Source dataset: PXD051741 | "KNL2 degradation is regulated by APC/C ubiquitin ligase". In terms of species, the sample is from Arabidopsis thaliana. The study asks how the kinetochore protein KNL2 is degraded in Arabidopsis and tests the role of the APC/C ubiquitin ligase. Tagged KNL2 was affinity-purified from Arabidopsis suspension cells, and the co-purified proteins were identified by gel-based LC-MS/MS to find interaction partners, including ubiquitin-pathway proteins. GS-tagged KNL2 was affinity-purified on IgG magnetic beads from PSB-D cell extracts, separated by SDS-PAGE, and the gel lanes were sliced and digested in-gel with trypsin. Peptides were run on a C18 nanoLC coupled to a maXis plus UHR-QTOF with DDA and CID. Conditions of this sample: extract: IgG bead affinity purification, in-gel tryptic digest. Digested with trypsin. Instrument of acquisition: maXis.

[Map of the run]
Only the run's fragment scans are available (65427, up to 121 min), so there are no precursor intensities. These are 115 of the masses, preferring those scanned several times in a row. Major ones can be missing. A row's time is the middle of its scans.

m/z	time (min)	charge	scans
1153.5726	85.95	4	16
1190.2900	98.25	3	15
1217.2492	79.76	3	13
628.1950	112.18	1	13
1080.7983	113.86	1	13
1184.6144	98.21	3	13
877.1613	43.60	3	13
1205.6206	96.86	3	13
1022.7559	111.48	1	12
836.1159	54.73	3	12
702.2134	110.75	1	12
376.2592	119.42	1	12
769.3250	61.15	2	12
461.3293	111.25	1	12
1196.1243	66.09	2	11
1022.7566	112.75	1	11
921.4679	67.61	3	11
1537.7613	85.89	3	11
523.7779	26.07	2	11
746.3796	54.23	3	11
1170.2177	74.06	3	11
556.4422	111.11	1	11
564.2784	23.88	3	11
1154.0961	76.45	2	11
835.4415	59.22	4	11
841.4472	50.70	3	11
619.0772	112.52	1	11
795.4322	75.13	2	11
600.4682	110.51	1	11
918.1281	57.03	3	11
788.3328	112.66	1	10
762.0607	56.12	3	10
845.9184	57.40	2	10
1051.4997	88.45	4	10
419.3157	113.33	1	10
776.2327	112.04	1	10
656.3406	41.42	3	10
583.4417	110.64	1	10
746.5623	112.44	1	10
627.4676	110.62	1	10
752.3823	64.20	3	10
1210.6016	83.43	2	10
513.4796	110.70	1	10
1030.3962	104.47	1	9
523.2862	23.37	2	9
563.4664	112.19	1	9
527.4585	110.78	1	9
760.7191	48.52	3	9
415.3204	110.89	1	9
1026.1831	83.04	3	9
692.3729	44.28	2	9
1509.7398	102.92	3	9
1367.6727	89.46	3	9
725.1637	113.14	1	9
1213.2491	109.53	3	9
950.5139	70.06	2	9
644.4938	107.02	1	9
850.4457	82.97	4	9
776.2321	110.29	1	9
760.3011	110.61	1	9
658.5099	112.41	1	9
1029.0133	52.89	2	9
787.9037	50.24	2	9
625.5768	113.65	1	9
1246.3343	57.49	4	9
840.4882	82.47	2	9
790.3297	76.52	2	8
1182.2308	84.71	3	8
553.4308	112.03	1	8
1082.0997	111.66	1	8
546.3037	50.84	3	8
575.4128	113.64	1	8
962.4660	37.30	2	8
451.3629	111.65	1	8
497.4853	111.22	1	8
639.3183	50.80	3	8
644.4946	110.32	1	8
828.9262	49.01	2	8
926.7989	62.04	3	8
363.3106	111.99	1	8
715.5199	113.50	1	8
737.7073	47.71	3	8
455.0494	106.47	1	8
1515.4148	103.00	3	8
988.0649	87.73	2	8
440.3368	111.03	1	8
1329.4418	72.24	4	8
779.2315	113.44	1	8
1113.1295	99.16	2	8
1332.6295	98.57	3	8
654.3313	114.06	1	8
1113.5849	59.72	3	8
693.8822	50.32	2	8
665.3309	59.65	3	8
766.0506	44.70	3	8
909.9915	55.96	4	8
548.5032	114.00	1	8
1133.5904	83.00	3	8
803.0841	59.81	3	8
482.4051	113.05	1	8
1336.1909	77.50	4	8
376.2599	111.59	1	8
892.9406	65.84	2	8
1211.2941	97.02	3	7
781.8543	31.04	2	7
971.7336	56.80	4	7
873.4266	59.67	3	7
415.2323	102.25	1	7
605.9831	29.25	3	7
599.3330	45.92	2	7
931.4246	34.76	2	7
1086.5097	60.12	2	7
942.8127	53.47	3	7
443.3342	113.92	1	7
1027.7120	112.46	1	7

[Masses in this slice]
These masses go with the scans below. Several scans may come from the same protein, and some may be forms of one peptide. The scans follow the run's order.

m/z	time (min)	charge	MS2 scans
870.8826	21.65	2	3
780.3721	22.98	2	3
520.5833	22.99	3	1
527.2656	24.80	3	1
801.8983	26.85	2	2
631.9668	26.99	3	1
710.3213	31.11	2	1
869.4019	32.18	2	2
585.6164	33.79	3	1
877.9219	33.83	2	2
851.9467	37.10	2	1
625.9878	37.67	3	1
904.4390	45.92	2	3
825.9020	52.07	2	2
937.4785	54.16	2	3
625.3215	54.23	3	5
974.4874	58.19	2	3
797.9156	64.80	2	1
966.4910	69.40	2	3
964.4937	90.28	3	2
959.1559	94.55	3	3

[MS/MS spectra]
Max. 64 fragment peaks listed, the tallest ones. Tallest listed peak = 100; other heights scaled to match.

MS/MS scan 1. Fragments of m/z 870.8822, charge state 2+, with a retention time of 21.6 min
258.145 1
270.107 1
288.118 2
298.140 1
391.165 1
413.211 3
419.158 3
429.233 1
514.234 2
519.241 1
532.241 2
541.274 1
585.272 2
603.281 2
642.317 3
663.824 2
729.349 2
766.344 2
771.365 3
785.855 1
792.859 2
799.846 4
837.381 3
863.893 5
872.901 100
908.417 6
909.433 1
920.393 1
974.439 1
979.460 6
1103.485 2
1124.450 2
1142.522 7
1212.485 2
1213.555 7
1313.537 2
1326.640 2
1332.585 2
Peak assignments:
m/z 519.241: y4
m/z 920.393: y8
m/z 1124.450: y10 +GM[Oxidation]
m/z 429.233: b4
m/z 298.140: b3-H2O
Putative peptide: VSELTSGM[Oxidation]NSAEEENK - probable

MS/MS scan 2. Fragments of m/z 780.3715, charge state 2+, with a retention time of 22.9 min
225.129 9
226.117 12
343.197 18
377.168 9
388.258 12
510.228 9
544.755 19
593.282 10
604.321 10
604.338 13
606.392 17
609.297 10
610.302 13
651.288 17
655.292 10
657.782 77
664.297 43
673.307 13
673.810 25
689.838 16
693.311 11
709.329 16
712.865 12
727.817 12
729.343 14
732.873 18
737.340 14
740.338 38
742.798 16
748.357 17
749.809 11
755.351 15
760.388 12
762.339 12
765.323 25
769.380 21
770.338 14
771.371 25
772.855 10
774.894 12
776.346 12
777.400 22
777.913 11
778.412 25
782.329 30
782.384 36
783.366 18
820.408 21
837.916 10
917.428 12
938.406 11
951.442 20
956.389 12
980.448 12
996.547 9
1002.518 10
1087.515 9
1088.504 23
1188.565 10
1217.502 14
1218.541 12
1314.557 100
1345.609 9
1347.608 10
Peak assignments:
m/z 388.258: y3 +QLK
m/z 604.338: y5 +SE
m/z 820.408: y7 +SE
m/z 951.442: y8 +M
m/z 1088.504: y9 +H
m/z 544.755: y9^2+
m/z 1345.609: y11 +QE
m/z 673.307: y11^2+
m/z 343.197: b3 +TIQ
m/z 609.297: b5 +EH
m/z 740.338: b6 +M
m/z 664.297: y11-H2O^2+
m/z 938.406: b8-H2O
m/z 771.371: parent-H2O^2+
Putative peptide: TIQEHMSESEQLK - confident
Likely co-fragmented peptide: NKPGGFSSMGSMGSGR, charge 2, m/z 778.85; its peaks: y7 651.288, y8 782.329, y10 956.389, y13 1217.502, y14 1314.557

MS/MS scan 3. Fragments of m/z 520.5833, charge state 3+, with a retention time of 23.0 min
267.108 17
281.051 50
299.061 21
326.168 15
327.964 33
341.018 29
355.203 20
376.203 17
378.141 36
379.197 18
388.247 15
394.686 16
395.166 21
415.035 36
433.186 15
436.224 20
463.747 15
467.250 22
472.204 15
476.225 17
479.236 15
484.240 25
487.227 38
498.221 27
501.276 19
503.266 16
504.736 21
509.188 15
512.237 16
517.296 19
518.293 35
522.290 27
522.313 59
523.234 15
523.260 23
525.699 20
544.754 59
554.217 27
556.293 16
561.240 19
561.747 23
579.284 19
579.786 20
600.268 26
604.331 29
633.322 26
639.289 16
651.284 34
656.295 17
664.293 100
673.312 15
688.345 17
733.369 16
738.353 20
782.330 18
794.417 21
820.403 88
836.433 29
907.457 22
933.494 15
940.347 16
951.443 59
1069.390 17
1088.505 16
Same neutral mass as scan 2, at another charge and at about the same time. Shared peaks include scan 2's y5, y7, y8, y9, y9^2+ and y11^2+.
Peak assignments:
m/z 517.296: y4
m/z 604.331: y5 +S
m/z 733.369: y6 +E
m/z 820.403: y7 +S
m/z 951.443: y8 +M
m/z 476.225: y8^2+
m/z 1088.505: y9 +H
m/z 544.754: y9^2+
m/z 673.312: y11^2+ +QE
m/z 600.268: y10-H2O^2+
m/z 664.293: y11-H2O^2+
m/z 326.168: b3-NH3
m/z 395.166: internal QEH
Putative peptide: TIQEHMSESEQLK - confident

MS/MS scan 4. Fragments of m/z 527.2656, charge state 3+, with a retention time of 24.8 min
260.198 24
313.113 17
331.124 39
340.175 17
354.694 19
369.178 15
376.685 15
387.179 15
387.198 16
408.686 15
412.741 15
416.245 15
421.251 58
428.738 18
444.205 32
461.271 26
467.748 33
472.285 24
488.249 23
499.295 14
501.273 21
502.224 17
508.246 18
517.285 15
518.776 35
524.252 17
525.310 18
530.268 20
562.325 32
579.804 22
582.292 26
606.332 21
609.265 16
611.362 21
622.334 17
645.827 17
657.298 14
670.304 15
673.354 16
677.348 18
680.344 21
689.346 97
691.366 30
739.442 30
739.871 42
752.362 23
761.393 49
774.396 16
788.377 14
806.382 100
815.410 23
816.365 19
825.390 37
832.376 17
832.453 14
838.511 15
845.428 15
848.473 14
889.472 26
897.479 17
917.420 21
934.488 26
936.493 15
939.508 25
Peak assignments:
m/z 260.198: y2 +LK
m/z 461.271: y4 +SN
m/z 562.325: y5 +T
m/z 691.366: y6 +E
m/z 806.382: y7 +D
m/z 934.488: y8 +K
m/z 467.748: y8^2+
m/z 645.827: y11^2+ +DQL
m/z 689.346: y12^2+ +S
m/z 739.871: y13^2+ +T
m/z 774.396: b7
m/z 673.354: y6-H2O
m/z 788.377: y7-H2O
m/z 579.804: y10-NH3^2+
m/z 680.344: y12-H2O^2+
m/z 313.113: internal SDQ-H2O
m/z 331.124: internal SDQ
Putative peptide: TTSDQLKDETSNLK - confident

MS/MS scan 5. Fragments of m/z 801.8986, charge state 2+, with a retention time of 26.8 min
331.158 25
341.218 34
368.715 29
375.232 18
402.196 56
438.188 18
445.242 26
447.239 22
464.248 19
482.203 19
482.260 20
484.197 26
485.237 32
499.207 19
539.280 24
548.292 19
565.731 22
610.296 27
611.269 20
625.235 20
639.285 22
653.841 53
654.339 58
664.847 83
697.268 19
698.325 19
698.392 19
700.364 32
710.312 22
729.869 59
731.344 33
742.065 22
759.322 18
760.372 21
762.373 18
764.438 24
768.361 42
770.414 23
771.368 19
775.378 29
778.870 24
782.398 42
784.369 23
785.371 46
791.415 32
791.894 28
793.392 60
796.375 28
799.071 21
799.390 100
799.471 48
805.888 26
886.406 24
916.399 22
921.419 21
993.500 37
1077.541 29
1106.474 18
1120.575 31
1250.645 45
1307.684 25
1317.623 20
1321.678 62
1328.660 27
Peak assignments:
m/z 375.232: y3 +SLR
m/z 764.438: y6 +ELF
m/z 993.500: y8 +DN
m/z 1250.645: y10 +EK
m/z 1321.678: y11 +A
m/z 729.869: y12^2+ +H
m/z 482.203: b5
m/z 610.296: b6 +K
m/z 793.392: parent-NH3^2+
Putative peptide: GSHAEKDNELFSLR - confident

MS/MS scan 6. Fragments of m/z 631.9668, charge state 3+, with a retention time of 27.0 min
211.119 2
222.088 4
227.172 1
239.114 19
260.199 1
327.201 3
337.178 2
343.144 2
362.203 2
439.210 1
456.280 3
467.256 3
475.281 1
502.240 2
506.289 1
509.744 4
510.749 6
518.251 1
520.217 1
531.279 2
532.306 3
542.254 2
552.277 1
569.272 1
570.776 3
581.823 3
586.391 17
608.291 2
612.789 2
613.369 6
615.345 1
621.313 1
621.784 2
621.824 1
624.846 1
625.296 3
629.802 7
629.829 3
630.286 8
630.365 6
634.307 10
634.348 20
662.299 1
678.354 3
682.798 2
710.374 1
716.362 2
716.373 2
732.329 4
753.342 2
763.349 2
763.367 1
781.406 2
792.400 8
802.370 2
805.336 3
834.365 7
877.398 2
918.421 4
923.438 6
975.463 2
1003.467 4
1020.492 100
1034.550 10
Peak assignments:
m/z 634.307: y5
m/z 763.349: y6 +E
m/z 877.398: y7 +N
m/z 439.210: y7^2+
m/z 682.798: y12^2+
m/z 732.329: y13^2+ +V
m/z 834.365: y15^2+ +GM[Oxidation]
m/z 227.172: b2 +IL
m/z 918.421: b9
Putative peptide: ILGM[Oxidation]VESGDVNEDESKR - probable

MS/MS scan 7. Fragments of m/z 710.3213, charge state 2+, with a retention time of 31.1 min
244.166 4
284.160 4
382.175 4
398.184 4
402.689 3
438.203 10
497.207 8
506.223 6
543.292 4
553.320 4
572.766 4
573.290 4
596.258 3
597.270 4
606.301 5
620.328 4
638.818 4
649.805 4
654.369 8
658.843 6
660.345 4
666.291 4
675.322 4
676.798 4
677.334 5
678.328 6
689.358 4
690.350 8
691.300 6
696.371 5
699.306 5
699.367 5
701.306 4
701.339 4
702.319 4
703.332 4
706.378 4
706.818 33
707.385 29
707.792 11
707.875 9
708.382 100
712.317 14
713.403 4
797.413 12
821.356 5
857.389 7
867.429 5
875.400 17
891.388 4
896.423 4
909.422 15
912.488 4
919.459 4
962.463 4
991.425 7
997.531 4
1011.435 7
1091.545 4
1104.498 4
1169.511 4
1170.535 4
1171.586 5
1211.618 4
Peak assignments:
m/z 675.322: y5
m/z 909.422: y7 +PH
m/z 382.175: b3 +SFF
m/z 701.306: parent-H2O^2+
Putative peptide: SFFEPHFDHEK - probable

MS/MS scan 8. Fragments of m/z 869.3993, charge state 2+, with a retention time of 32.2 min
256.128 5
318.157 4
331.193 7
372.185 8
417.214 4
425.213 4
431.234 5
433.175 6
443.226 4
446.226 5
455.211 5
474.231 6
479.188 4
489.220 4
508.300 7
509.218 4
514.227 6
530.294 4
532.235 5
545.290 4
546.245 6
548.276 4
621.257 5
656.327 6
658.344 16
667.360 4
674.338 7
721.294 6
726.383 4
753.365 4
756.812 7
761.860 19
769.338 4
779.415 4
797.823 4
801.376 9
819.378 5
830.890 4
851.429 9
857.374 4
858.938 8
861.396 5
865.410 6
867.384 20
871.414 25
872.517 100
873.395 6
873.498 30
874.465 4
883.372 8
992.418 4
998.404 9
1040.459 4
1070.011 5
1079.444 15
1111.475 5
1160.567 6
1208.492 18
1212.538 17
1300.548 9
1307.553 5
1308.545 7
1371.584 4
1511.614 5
Peak assignments:
m/z 721.294: y6
m/z 992.418: y9 +GDV
m/z 1079.444: y10 +S
m/z 1208.492: y11 +E
m/z 1307.553: y12 +V
m/z 1511.614: y14 +GM[Oxidation]
m/z 431.234: b4
m/z 530.294: b5 +V
m/z 1308.545: y12 13C
Putative peptide: ILGM[Oxidation]VESGDVNEDESK - probable

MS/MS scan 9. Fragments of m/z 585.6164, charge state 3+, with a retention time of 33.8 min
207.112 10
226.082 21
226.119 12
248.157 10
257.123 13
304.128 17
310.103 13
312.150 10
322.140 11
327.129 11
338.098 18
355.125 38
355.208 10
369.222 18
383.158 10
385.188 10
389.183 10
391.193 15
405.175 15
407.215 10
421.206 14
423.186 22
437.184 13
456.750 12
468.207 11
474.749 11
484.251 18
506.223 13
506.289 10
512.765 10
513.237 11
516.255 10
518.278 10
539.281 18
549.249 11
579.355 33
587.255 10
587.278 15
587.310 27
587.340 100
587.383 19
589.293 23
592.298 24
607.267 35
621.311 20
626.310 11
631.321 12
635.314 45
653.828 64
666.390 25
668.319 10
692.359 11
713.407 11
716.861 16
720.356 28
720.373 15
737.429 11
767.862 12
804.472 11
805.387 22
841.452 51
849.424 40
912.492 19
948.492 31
Peak assignments:
m/z 355.208: y3 +AHK
m/z 484.251: y4 +E
m/z 621.311: y5 +H
m/z 720.373: y6 +V
m/z 849.424: y7 +E
m/z 948.492: y8 +V
m/z 474.749: y8^2+
m/z 635.314: y11^2+ +SSF
m/z 539.281: y9-H2O^2+
m/z 626.310: y11-H2O^2+
m/z 226.082: b2-H2O
m/z 355.125: b3-H2O
m/z 468.207: b4-H2O
m/z 304.128: internal SSF-H2O
m/z 322.140: internal SSF
m/z 421.206: internal SSFV
Putative peptide: ENELSSFVEVHEAHK - confident

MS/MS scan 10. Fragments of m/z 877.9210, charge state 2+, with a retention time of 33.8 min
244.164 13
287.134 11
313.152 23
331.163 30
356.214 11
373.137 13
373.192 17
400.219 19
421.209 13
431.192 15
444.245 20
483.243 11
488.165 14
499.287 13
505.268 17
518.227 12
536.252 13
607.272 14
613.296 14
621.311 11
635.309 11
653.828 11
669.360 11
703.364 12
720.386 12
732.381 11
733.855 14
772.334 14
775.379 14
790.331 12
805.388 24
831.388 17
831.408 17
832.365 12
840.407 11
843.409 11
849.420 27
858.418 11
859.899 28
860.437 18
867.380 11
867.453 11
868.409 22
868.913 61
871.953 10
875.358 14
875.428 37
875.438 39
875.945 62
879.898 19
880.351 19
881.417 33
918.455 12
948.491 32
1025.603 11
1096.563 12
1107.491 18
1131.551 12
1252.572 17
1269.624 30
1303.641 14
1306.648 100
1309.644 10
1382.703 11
The same neutral mass as scan 9, in a different charge state and at about the same time. The peaks in common include scan 9's y5, y6, y7, y8 and y11^2+.
Peak assignments:
m/z 621.311: y5
m/z 720.386: y6 +V
m/z 849.420: y7 +E
m/z 948.491: y8 +V
m/z 1269.624: y11 +SSF
m/z 635.309: y11^2+
m/z 1382.703: y12 +L
m/z 373.137: b3 +ENE
m/z 703.364: y6-NH3
m/z 831.408: y7-H2O
m/z 790.331: b7-NH3
m/z 868.913: parent-H2O^2+
m/z 421.209: internal SSFV
Putative peptide: ENELSSFVEVHEAHK - probable

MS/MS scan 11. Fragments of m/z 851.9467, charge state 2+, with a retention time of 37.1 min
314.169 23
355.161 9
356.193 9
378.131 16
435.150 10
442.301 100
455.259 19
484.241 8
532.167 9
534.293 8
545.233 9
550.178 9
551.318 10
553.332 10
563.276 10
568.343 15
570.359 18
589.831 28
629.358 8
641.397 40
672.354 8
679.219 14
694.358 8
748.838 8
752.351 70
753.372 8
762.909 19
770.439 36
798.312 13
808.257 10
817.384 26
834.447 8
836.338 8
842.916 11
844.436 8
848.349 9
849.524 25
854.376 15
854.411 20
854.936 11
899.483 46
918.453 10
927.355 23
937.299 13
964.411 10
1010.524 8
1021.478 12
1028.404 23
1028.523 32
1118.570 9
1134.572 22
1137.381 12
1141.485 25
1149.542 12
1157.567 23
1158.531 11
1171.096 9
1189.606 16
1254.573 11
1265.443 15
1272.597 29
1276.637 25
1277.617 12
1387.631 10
Peak assignments:
m/z 918.453: y8
m/z 1118.570: y10 +SL
m/z 1189.606: y11 +A
m/z 1276.637: y12 +S
m/z 314.169: b3 +VVD
m/z 672.354: b7
m/z 899.483: b9 +LN
Putative peptide: VVDLSASLNAAEEEKK - probable

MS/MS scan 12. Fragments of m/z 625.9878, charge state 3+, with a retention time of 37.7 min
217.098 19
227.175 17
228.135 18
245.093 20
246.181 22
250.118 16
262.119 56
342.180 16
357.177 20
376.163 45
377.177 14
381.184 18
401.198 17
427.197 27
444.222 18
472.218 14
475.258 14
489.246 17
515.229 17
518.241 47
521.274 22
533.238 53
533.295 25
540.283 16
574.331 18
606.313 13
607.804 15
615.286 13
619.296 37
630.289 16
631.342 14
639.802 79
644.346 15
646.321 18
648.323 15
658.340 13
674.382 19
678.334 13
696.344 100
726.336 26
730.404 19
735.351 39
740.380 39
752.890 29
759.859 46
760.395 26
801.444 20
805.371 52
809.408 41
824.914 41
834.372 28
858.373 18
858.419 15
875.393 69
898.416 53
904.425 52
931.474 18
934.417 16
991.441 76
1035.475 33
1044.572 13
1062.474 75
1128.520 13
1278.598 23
Peak assignments:
m/z 674.382: y6
m/z 931.474: y8 +EQ
m/z 1044.572: y9 +L
m/z 644.346: y11^2+ +DK
m/z 760.395: y13^2+ +TM
m/z 824.914: y14^2+ +E
m/z 228.135: b2 +NL
m/z 357.177: b3 +E
Putative peptide: NLETMDKLEQAQNTIK - probable

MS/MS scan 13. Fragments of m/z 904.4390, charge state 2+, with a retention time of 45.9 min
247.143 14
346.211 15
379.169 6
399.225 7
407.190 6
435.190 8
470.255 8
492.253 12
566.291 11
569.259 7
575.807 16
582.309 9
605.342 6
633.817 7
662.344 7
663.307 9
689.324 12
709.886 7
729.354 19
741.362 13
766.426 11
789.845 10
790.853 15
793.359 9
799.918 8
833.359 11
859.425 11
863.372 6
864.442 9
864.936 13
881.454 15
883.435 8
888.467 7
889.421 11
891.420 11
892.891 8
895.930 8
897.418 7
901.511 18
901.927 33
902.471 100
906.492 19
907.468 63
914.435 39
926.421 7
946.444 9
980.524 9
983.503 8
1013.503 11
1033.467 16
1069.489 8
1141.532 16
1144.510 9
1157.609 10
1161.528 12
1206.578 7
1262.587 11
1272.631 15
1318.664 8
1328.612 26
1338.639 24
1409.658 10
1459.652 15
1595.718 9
Peak assignments:
m/z 833.359: y7
m/z 946.444: y8 +L
m/z 1033.467: y9 +S
m/z 1161.528: y10 +Q
m/z 1262.587: y11 +T
m/z 1409.658: y12 +F
m/z 1595.718: y14 +AD
m/z 399.225: b4
m/z 1144.510: y10-NH3
m/z 789.845: y14-NH3^2+
m/z 895.930: parent-NH3^2+
Putative peptide: LVADFTQSLNNAEEEK - probable

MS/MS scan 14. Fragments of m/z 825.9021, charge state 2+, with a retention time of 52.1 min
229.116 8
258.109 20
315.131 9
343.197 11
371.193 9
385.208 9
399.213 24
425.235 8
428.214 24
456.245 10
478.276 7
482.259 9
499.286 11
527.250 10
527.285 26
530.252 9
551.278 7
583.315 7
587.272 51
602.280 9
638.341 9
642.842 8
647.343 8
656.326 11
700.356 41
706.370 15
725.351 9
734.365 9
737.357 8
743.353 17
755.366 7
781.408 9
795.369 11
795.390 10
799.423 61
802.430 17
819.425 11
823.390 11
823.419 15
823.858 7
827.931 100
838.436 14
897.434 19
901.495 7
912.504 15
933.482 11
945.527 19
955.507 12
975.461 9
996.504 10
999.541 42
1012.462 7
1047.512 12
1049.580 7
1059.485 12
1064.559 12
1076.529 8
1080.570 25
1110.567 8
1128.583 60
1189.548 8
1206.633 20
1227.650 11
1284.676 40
Peak assignments:
m/z 734.365: y6
m/z 897.434: y7 +Y
m/z 996.504: y8 +V
m/z 1206.633: y10 +PI
m/z 737.357: b7-NH3
Putative peptide: SDQNPIVYIEDTTR - probable

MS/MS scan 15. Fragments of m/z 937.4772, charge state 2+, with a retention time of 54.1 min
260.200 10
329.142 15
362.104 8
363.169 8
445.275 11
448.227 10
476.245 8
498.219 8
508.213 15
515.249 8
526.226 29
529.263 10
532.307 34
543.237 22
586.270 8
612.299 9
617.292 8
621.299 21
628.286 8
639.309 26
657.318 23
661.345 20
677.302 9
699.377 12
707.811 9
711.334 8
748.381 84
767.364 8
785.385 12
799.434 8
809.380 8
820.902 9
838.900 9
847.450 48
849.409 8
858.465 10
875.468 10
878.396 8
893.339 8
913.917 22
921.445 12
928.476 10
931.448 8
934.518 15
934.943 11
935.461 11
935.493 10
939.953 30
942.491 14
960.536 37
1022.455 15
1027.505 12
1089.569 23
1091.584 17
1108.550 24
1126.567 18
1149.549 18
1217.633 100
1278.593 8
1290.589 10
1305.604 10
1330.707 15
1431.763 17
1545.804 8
Peak assignments:
m/z 260.200: y2 +LK
m/z 445.275: y4 +GQ
m/z 532.307: y5 +S
m/z 661.345: y6 +E
m/z 748.381: y7 +S
m/z 847.450: y8 +V
m/z 960.536: y9 +L
m/z 1089.569: y10 +E
m/z 1217.633: y11 +Q
m/z 1330.707: y12 +I
m/z 1431.763: y13 +T
m/z 1545.804: y14 +N
m/z 329.142: b3 +EAQ
m/z 657.318: b6 +NTI
m/z 785.385: b7 +Q
m/z 1027.505: b9 +EL
m/z 1126.567: b10 +V
m/z 526.226: b5-H2O
m/z 639.309: b6-H2O
m/z 767.364: b7-H2O
m/z 1108.550: b10-H2O
m/z 928.476: parent-H2O^2+
Putative peptide: EAQNTIQELVSESGQLK - confident

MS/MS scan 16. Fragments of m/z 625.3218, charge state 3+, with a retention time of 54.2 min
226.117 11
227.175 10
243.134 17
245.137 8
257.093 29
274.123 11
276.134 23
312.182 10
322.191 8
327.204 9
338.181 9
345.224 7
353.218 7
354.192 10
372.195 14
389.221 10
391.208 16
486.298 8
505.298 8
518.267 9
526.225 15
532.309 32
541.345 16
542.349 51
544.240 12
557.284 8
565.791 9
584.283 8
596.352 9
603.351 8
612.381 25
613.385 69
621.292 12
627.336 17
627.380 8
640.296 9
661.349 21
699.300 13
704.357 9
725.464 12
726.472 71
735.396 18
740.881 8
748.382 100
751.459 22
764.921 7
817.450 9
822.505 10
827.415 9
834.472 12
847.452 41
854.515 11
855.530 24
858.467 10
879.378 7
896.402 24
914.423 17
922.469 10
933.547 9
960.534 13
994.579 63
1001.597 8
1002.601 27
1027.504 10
The same neutral mass as scan 15, in a different charge state and at about the same time. Shared peaks include that scan's b9, y5, y6, y7, y8 and y9.
Peak assignments:
m/z 532.309: y5
m/z 661.349: y6 +E
m/z 748.382: y7 +S
m/z 847.452: y8 +V
m/z 960.534: y9 +L
m/z 544.240: b5
m/z 914.423: b8 +IQE
m/z 1027.504: b9 +L
m/z 526.225: b5-H2O
m/z 640.296: b6-NH3
m/z 896.402: b8-H2O
Putative peptide: EAQNTIQELVSESGQLK - probable

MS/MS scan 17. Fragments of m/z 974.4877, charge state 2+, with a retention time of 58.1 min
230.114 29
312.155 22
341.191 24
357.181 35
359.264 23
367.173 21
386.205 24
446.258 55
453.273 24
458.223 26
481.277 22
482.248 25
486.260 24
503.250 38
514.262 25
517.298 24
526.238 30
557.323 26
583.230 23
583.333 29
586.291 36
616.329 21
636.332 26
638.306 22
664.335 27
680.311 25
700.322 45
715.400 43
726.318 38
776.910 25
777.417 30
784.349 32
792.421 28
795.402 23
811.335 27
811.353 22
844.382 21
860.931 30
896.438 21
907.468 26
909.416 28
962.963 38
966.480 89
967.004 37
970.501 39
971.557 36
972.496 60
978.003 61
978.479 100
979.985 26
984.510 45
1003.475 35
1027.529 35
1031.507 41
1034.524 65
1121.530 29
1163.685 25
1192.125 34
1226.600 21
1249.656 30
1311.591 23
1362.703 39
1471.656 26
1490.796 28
Peak assignments:
m/z 446.258: y4
m/z 517.298: y5 +A
m/z 664.335: y6 +M[Oxidation]
m/z 777.417: y7 +L
m/z 1034.524: y9 +QE
m/z 1362.703: y12 +NTI
m/z 357.181: b3 +LDQ
m/z 458.223: b4 +T
m/z 586.291: b5 +Q
m/z 700.322: b6 +N
m/z 909.416: y16-NH3^2+
m/z 784.349: b7-NH3
m/z 896.438: b8-H2O
Putative peptide: LDQTQNTIQELM[Oxidation]AELGK - confident

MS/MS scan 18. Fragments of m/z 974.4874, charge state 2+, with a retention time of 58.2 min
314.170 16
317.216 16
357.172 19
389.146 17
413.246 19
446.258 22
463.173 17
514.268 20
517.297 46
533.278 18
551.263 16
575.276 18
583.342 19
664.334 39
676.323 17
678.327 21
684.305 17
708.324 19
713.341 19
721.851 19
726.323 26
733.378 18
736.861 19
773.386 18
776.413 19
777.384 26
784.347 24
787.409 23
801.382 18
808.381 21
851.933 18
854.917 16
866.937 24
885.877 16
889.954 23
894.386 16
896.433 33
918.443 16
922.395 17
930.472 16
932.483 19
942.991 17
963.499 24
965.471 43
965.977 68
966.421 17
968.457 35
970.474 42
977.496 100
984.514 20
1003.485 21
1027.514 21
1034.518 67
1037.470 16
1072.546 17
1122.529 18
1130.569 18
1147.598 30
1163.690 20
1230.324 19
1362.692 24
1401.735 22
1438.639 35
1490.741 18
The same precursor as scan 17 and at about the same time. Shared peaks include scan 17's b3, y4, y5, y6, y9 and y12.
Peak assignments:
m/z 317.216: y3 +LGK
m/z 446.258: y4 +E
m/z 517.297: y5 +A
m/z 664.334: y6 +M[Oxidation]
m/z 1034.518: y9 +QEL
m/z 1147.598: y10 +I
m/z 1362.692: y12 +NT
m/z 1490.741: y13 +Q
m/z 357.172: b3 +LDQ
m/z 801.382: b7
m/z 1130.569: y10-NH3
m/z 736.861: y13-H2O^2+
m/z 787.409: y14-H2O^2+
m/z 851.933: y15-NH3^2+
m/z 784.347: b7-NH3
m/z 896.433: b8-H2O
m/z 965.471: parent-H2O^2+
m/z 965.977: parent-NH3^2+
m/z 314.170: internal AEL
Putative peptide: LDQTQNTIQELM[Oxidation]AELGK - confident

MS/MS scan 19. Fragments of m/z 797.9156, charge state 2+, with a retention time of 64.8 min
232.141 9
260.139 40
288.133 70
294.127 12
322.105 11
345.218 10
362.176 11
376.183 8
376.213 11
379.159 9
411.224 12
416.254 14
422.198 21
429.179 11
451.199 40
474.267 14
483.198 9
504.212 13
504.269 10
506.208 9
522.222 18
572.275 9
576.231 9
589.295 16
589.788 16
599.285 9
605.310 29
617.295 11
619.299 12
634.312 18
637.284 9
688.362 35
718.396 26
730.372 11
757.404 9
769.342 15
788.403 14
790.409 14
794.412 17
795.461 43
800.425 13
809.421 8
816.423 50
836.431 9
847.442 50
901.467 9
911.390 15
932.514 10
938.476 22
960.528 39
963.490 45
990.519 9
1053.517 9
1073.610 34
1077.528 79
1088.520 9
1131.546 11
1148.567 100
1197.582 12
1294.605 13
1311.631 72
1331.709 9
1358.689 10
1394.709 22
Peak assignments:
m/z 504.269: y4
m/z 605.310: y5 +T
m/z 718.396: y6 +I
m/z 847.442: y7 +E
m/z 960.528: y8 +L
m/z 1073.610: y9 +I
m/z 1394.709: y12 +SSM[Oxidation]
m/z 522.222: b5
m/z 990.519: b9
m/z 504.212: b5-H2O
m/z 617.295: b6-H2O
m/z 730.372: b7-H2O
m/z 322.105: internal SSM[Oxidation]
Putative peptide: SLSSM[Oxidation]ILEITDELK - confident

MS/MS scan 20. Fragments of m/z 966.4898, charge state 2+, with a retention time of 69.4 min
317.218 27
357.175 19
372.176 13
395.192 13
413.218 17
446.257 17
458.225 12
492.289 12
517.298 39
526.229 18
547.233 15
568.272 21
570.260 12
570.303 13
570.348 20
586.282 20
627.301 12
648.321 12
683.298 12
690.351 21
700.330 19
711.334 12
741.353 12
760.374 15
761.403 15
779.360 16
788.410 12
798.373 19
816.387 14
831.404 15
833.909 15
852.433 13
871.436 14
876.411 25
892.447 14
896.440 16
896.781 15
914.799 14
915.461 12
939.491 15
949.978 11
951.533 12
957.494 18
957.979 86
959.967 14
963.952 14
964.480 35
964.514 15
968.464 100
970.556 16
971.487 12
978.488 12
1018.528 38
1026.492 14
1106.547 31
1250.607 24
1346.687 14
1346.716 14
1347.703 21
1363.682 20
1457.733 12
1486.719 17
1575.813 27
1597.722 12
Against scan 18, this peptide measures about 16.00 Da lighter. Shared peaks include scan 18's b3, y3, y4 and y5. Moved by the same mass: that scan's y9 to 1018.528, y12 to 1346.687.
Peak assignments:
m/z 317.218: y3 +LGK
m/z 446.257: y4 +E
m/z 517.298: y5 +A
m/z 1018.528: y9
m/z 1346.687: y12 +NTI
m/z 1575.813: y14 +TQ
m/z 788.410: y14^2+
m/z 852.433: y15^2+ +Q
m/z 357.175: b3 +LDQ
m/z 458.225: b4 +T
m/z 586.282: b5 +Q
m/z 700.330: b6 +N
m/z 1486.719: b13
m/z 1457.733: y13-NH3
m/z 568.272: b5-H2O
m/z 683.298: b6-NH3
m/z 896.440: b8-H2O
m/z 1597.722: b14-H2O
m/z 957.494: parent-H2O^2+
m/z 957.979: parent-NH3^2+
Putative peptide: LDQTQNTIQELMAELGK - confident

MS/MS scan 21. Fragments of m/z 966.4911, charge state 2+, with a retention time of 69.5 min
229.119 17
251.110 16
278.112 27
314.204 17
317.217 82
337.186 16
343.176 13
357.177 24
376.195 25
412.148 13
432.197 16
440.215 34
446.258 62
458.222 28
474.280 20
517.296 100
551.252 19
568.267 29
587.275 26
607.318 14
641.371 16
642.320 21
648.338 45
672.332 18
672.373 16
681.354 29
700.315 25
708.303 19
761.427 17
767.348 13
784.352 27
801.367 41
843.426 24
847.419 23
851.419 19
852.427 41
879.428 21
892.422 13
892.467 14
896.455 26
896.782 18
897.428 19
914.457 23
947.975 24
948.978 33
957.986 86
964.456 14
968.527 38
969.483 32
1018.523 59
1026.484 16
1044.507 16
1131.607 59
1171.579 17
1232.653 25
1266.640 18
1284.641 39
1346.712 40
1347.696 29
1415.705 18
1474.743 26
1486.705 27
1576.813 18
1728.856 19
Same precursor as scan 20 and at about the same time. Recurring here: scan 20's b6, b13, y3, y4, y5, y9, y12 and y15^2+.
Peak assignments:
m/z 317.217: y3 +LGK
m/z 446.258: y4 +E
m/z 517.296: y5 +A
m/z 648.338: y6 +M
m/z 761.427: y7 +L
m/z 1018.523: y9 +QE
m/z 1131.607: y10 +I
m/z 1232.653: y11 +T
m/z 1346.712: y12 +N
m/z 1474.743: y13 +Q
m/z 852.427: y15^2+ +QT
m/z 229.119: b2 +LD
m/z 357.177: b3 +Q
m/z 458.222: b4 +T
m/z 700.315: b6 +QN
m/z 801.367: b7 +T
m/z 914.457: b8 +I
m/z 1171.579: b10 +QE
m/z 1284.641: b11 +L
m/z 1415.705: b12 +M
m/z 1486.705: b13 +A
m/z 1728.856: b15 +EL
m/z 843.426: y15-H2O^2+
m/z 440.215: b4-H2O
m/z 568.267: b5-H2O
m/z 784.352: b7-NH3
m/z 896.455: b8-H2O
m/z 897.428: b8-NH3
m/z 1266.640: b11-H2O
m/z 672.332: a6
m/z 957.986: parent-NH3^2+
Putative peptide: LDQTQNTIQELMAELGK - confident

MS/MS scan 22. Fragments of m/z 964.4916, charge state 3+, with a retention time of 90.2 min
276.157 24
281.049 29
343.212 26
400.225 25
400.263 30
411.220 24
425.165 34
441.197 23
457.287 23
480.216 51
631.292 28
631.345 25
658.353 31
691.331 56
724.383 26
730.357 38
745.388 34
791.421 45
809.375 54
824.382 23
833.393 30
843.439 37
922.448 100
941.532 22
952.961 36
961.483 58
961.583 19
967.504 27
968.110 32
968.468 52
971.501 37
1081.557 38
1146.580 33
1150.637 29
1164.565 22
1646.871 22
Peak assignments:
m/z 480.216: y4
m/z 809.375: y7 +SEL
m/z 922.448: y8 +I
m/z 1164.565: y10 +EL
m/z 1081.557: y19^2+
m/z 631.292: b6
m/z 730.357: b7 +V
m/z 843.439: b8 +I
m/z 971.501: b9 +Q
m/z 1146.580: y10-H2O
m/z 745.388: y13-NH3^2+
m/z 411.220: b4-H2O
Putative peptide: VSEISDVIQQGQTTIQELISELGEM[Oxidation]K - probable

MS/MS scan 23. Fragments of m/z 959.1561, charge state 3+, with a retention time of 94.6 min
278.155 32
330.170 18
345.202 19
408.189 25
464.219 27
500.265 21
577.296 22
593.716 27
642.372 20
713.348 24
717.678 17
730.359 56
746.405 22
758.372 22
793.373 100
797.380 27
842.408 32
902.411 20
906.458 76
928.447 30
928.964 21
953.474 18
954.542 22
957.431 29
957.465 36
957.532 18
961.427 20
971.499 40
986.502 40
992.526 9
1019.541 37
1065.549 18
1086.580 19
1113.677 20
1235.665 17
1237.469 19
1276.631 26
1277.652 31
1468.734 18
Relative to scan 22, this peptide measures about 16.01 Da lighter. The peaks in common include that scan's b7 and b9. Shifted by that mass: scan 22's y4 to 464.219, y7 to 793.373, y8 to 906.458.
Peak assignments:
m/z 278.155: y2 +MK
m/z 464.219: y4 +GE
m/z 577.296: y5 +L
m/z 793.373: y7 +SE
m/z 906.458: y8 +I
m/z 1019.541: y9 +L
m/z 1276.631: y11 +QE
m/z 730.359: b7
m/z 971.499: b9 +IQ
m/z 1468.734: b14-H2O
m/z 953.474: parent-NH3^3+
Putative peptide: VSEISDVIQQGQTTIQELISELGEMK - probable

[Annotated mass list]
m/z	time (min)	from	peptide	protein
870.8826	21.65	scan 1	VSELTSGM[Oxidation]NSAEEENK	CIP1
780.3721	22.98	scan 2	TIQEHMSESEQLK	CIP1
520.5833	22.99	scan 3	TIQEHMSESEQLK	CIP1
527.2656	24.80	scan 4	TTSDQLKDETSNLK	CIP1
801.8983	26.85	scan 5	GSHAEKDNELFSLR	CIP1
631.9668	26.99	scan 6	ILGM[Oxidation]VESGDVNEDESKR	a variant or close relative of CIP1
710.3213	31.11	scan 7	SFFEPHFDHEK	CIP1
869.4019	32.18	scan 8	ILGM[Oxidation]VESGDVNEDESK	a variant or close relative of CIP1
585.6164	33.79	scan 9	ENELSSFVEVHEAHK	CIP1
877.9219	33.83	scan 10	ENELSSFVEVHEAHK	CIP1
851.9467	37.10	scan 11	VVDLSASLNAAEEEKK	CIP1
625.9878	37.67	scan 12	NLETMDKLEQAQNTIK	a variant or close relative of CIP1
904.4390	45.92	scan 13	LVADFTQSLNNAEEEK	CIP1
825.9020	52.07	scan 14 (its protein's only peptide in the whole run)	SDQNPIVYIEDTTR	NFD3 (rests on one peptide)
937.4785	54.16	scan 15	EAQNTIQELVSESGQLK	CIP1
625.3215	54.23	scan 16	EAQNTIQELVSESGQLK	CIP1
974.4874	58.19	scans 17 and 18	LDQTQNTIQELM[Oxidation]AELGK	a variant or close relative of CIP1
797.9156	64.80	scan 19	SLSSM[Oxidation]ILEITDELK	CIP1
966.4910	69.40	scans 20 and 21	LDQTQNTIQELMAELGK	a variant or close relative of CIP1
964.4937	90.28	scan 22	VSEISDVIQQGQTTIQELISELGEM[Oxidation]K	CIP1
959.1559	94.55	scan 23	VSEISDVIQQGQTTIQELISELGEMK	CIP1

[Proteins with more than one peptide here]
- Scans 1, 2, 3, 4, 5, 6, 7, 8, 9, 10, 11, 12, 13, 15, 16, 17, 18, 19, 20, 21, 22 and 23: 15 peptides of COP1-interactive protein 1 (CIP1, F4JZY1) or of its close relatives.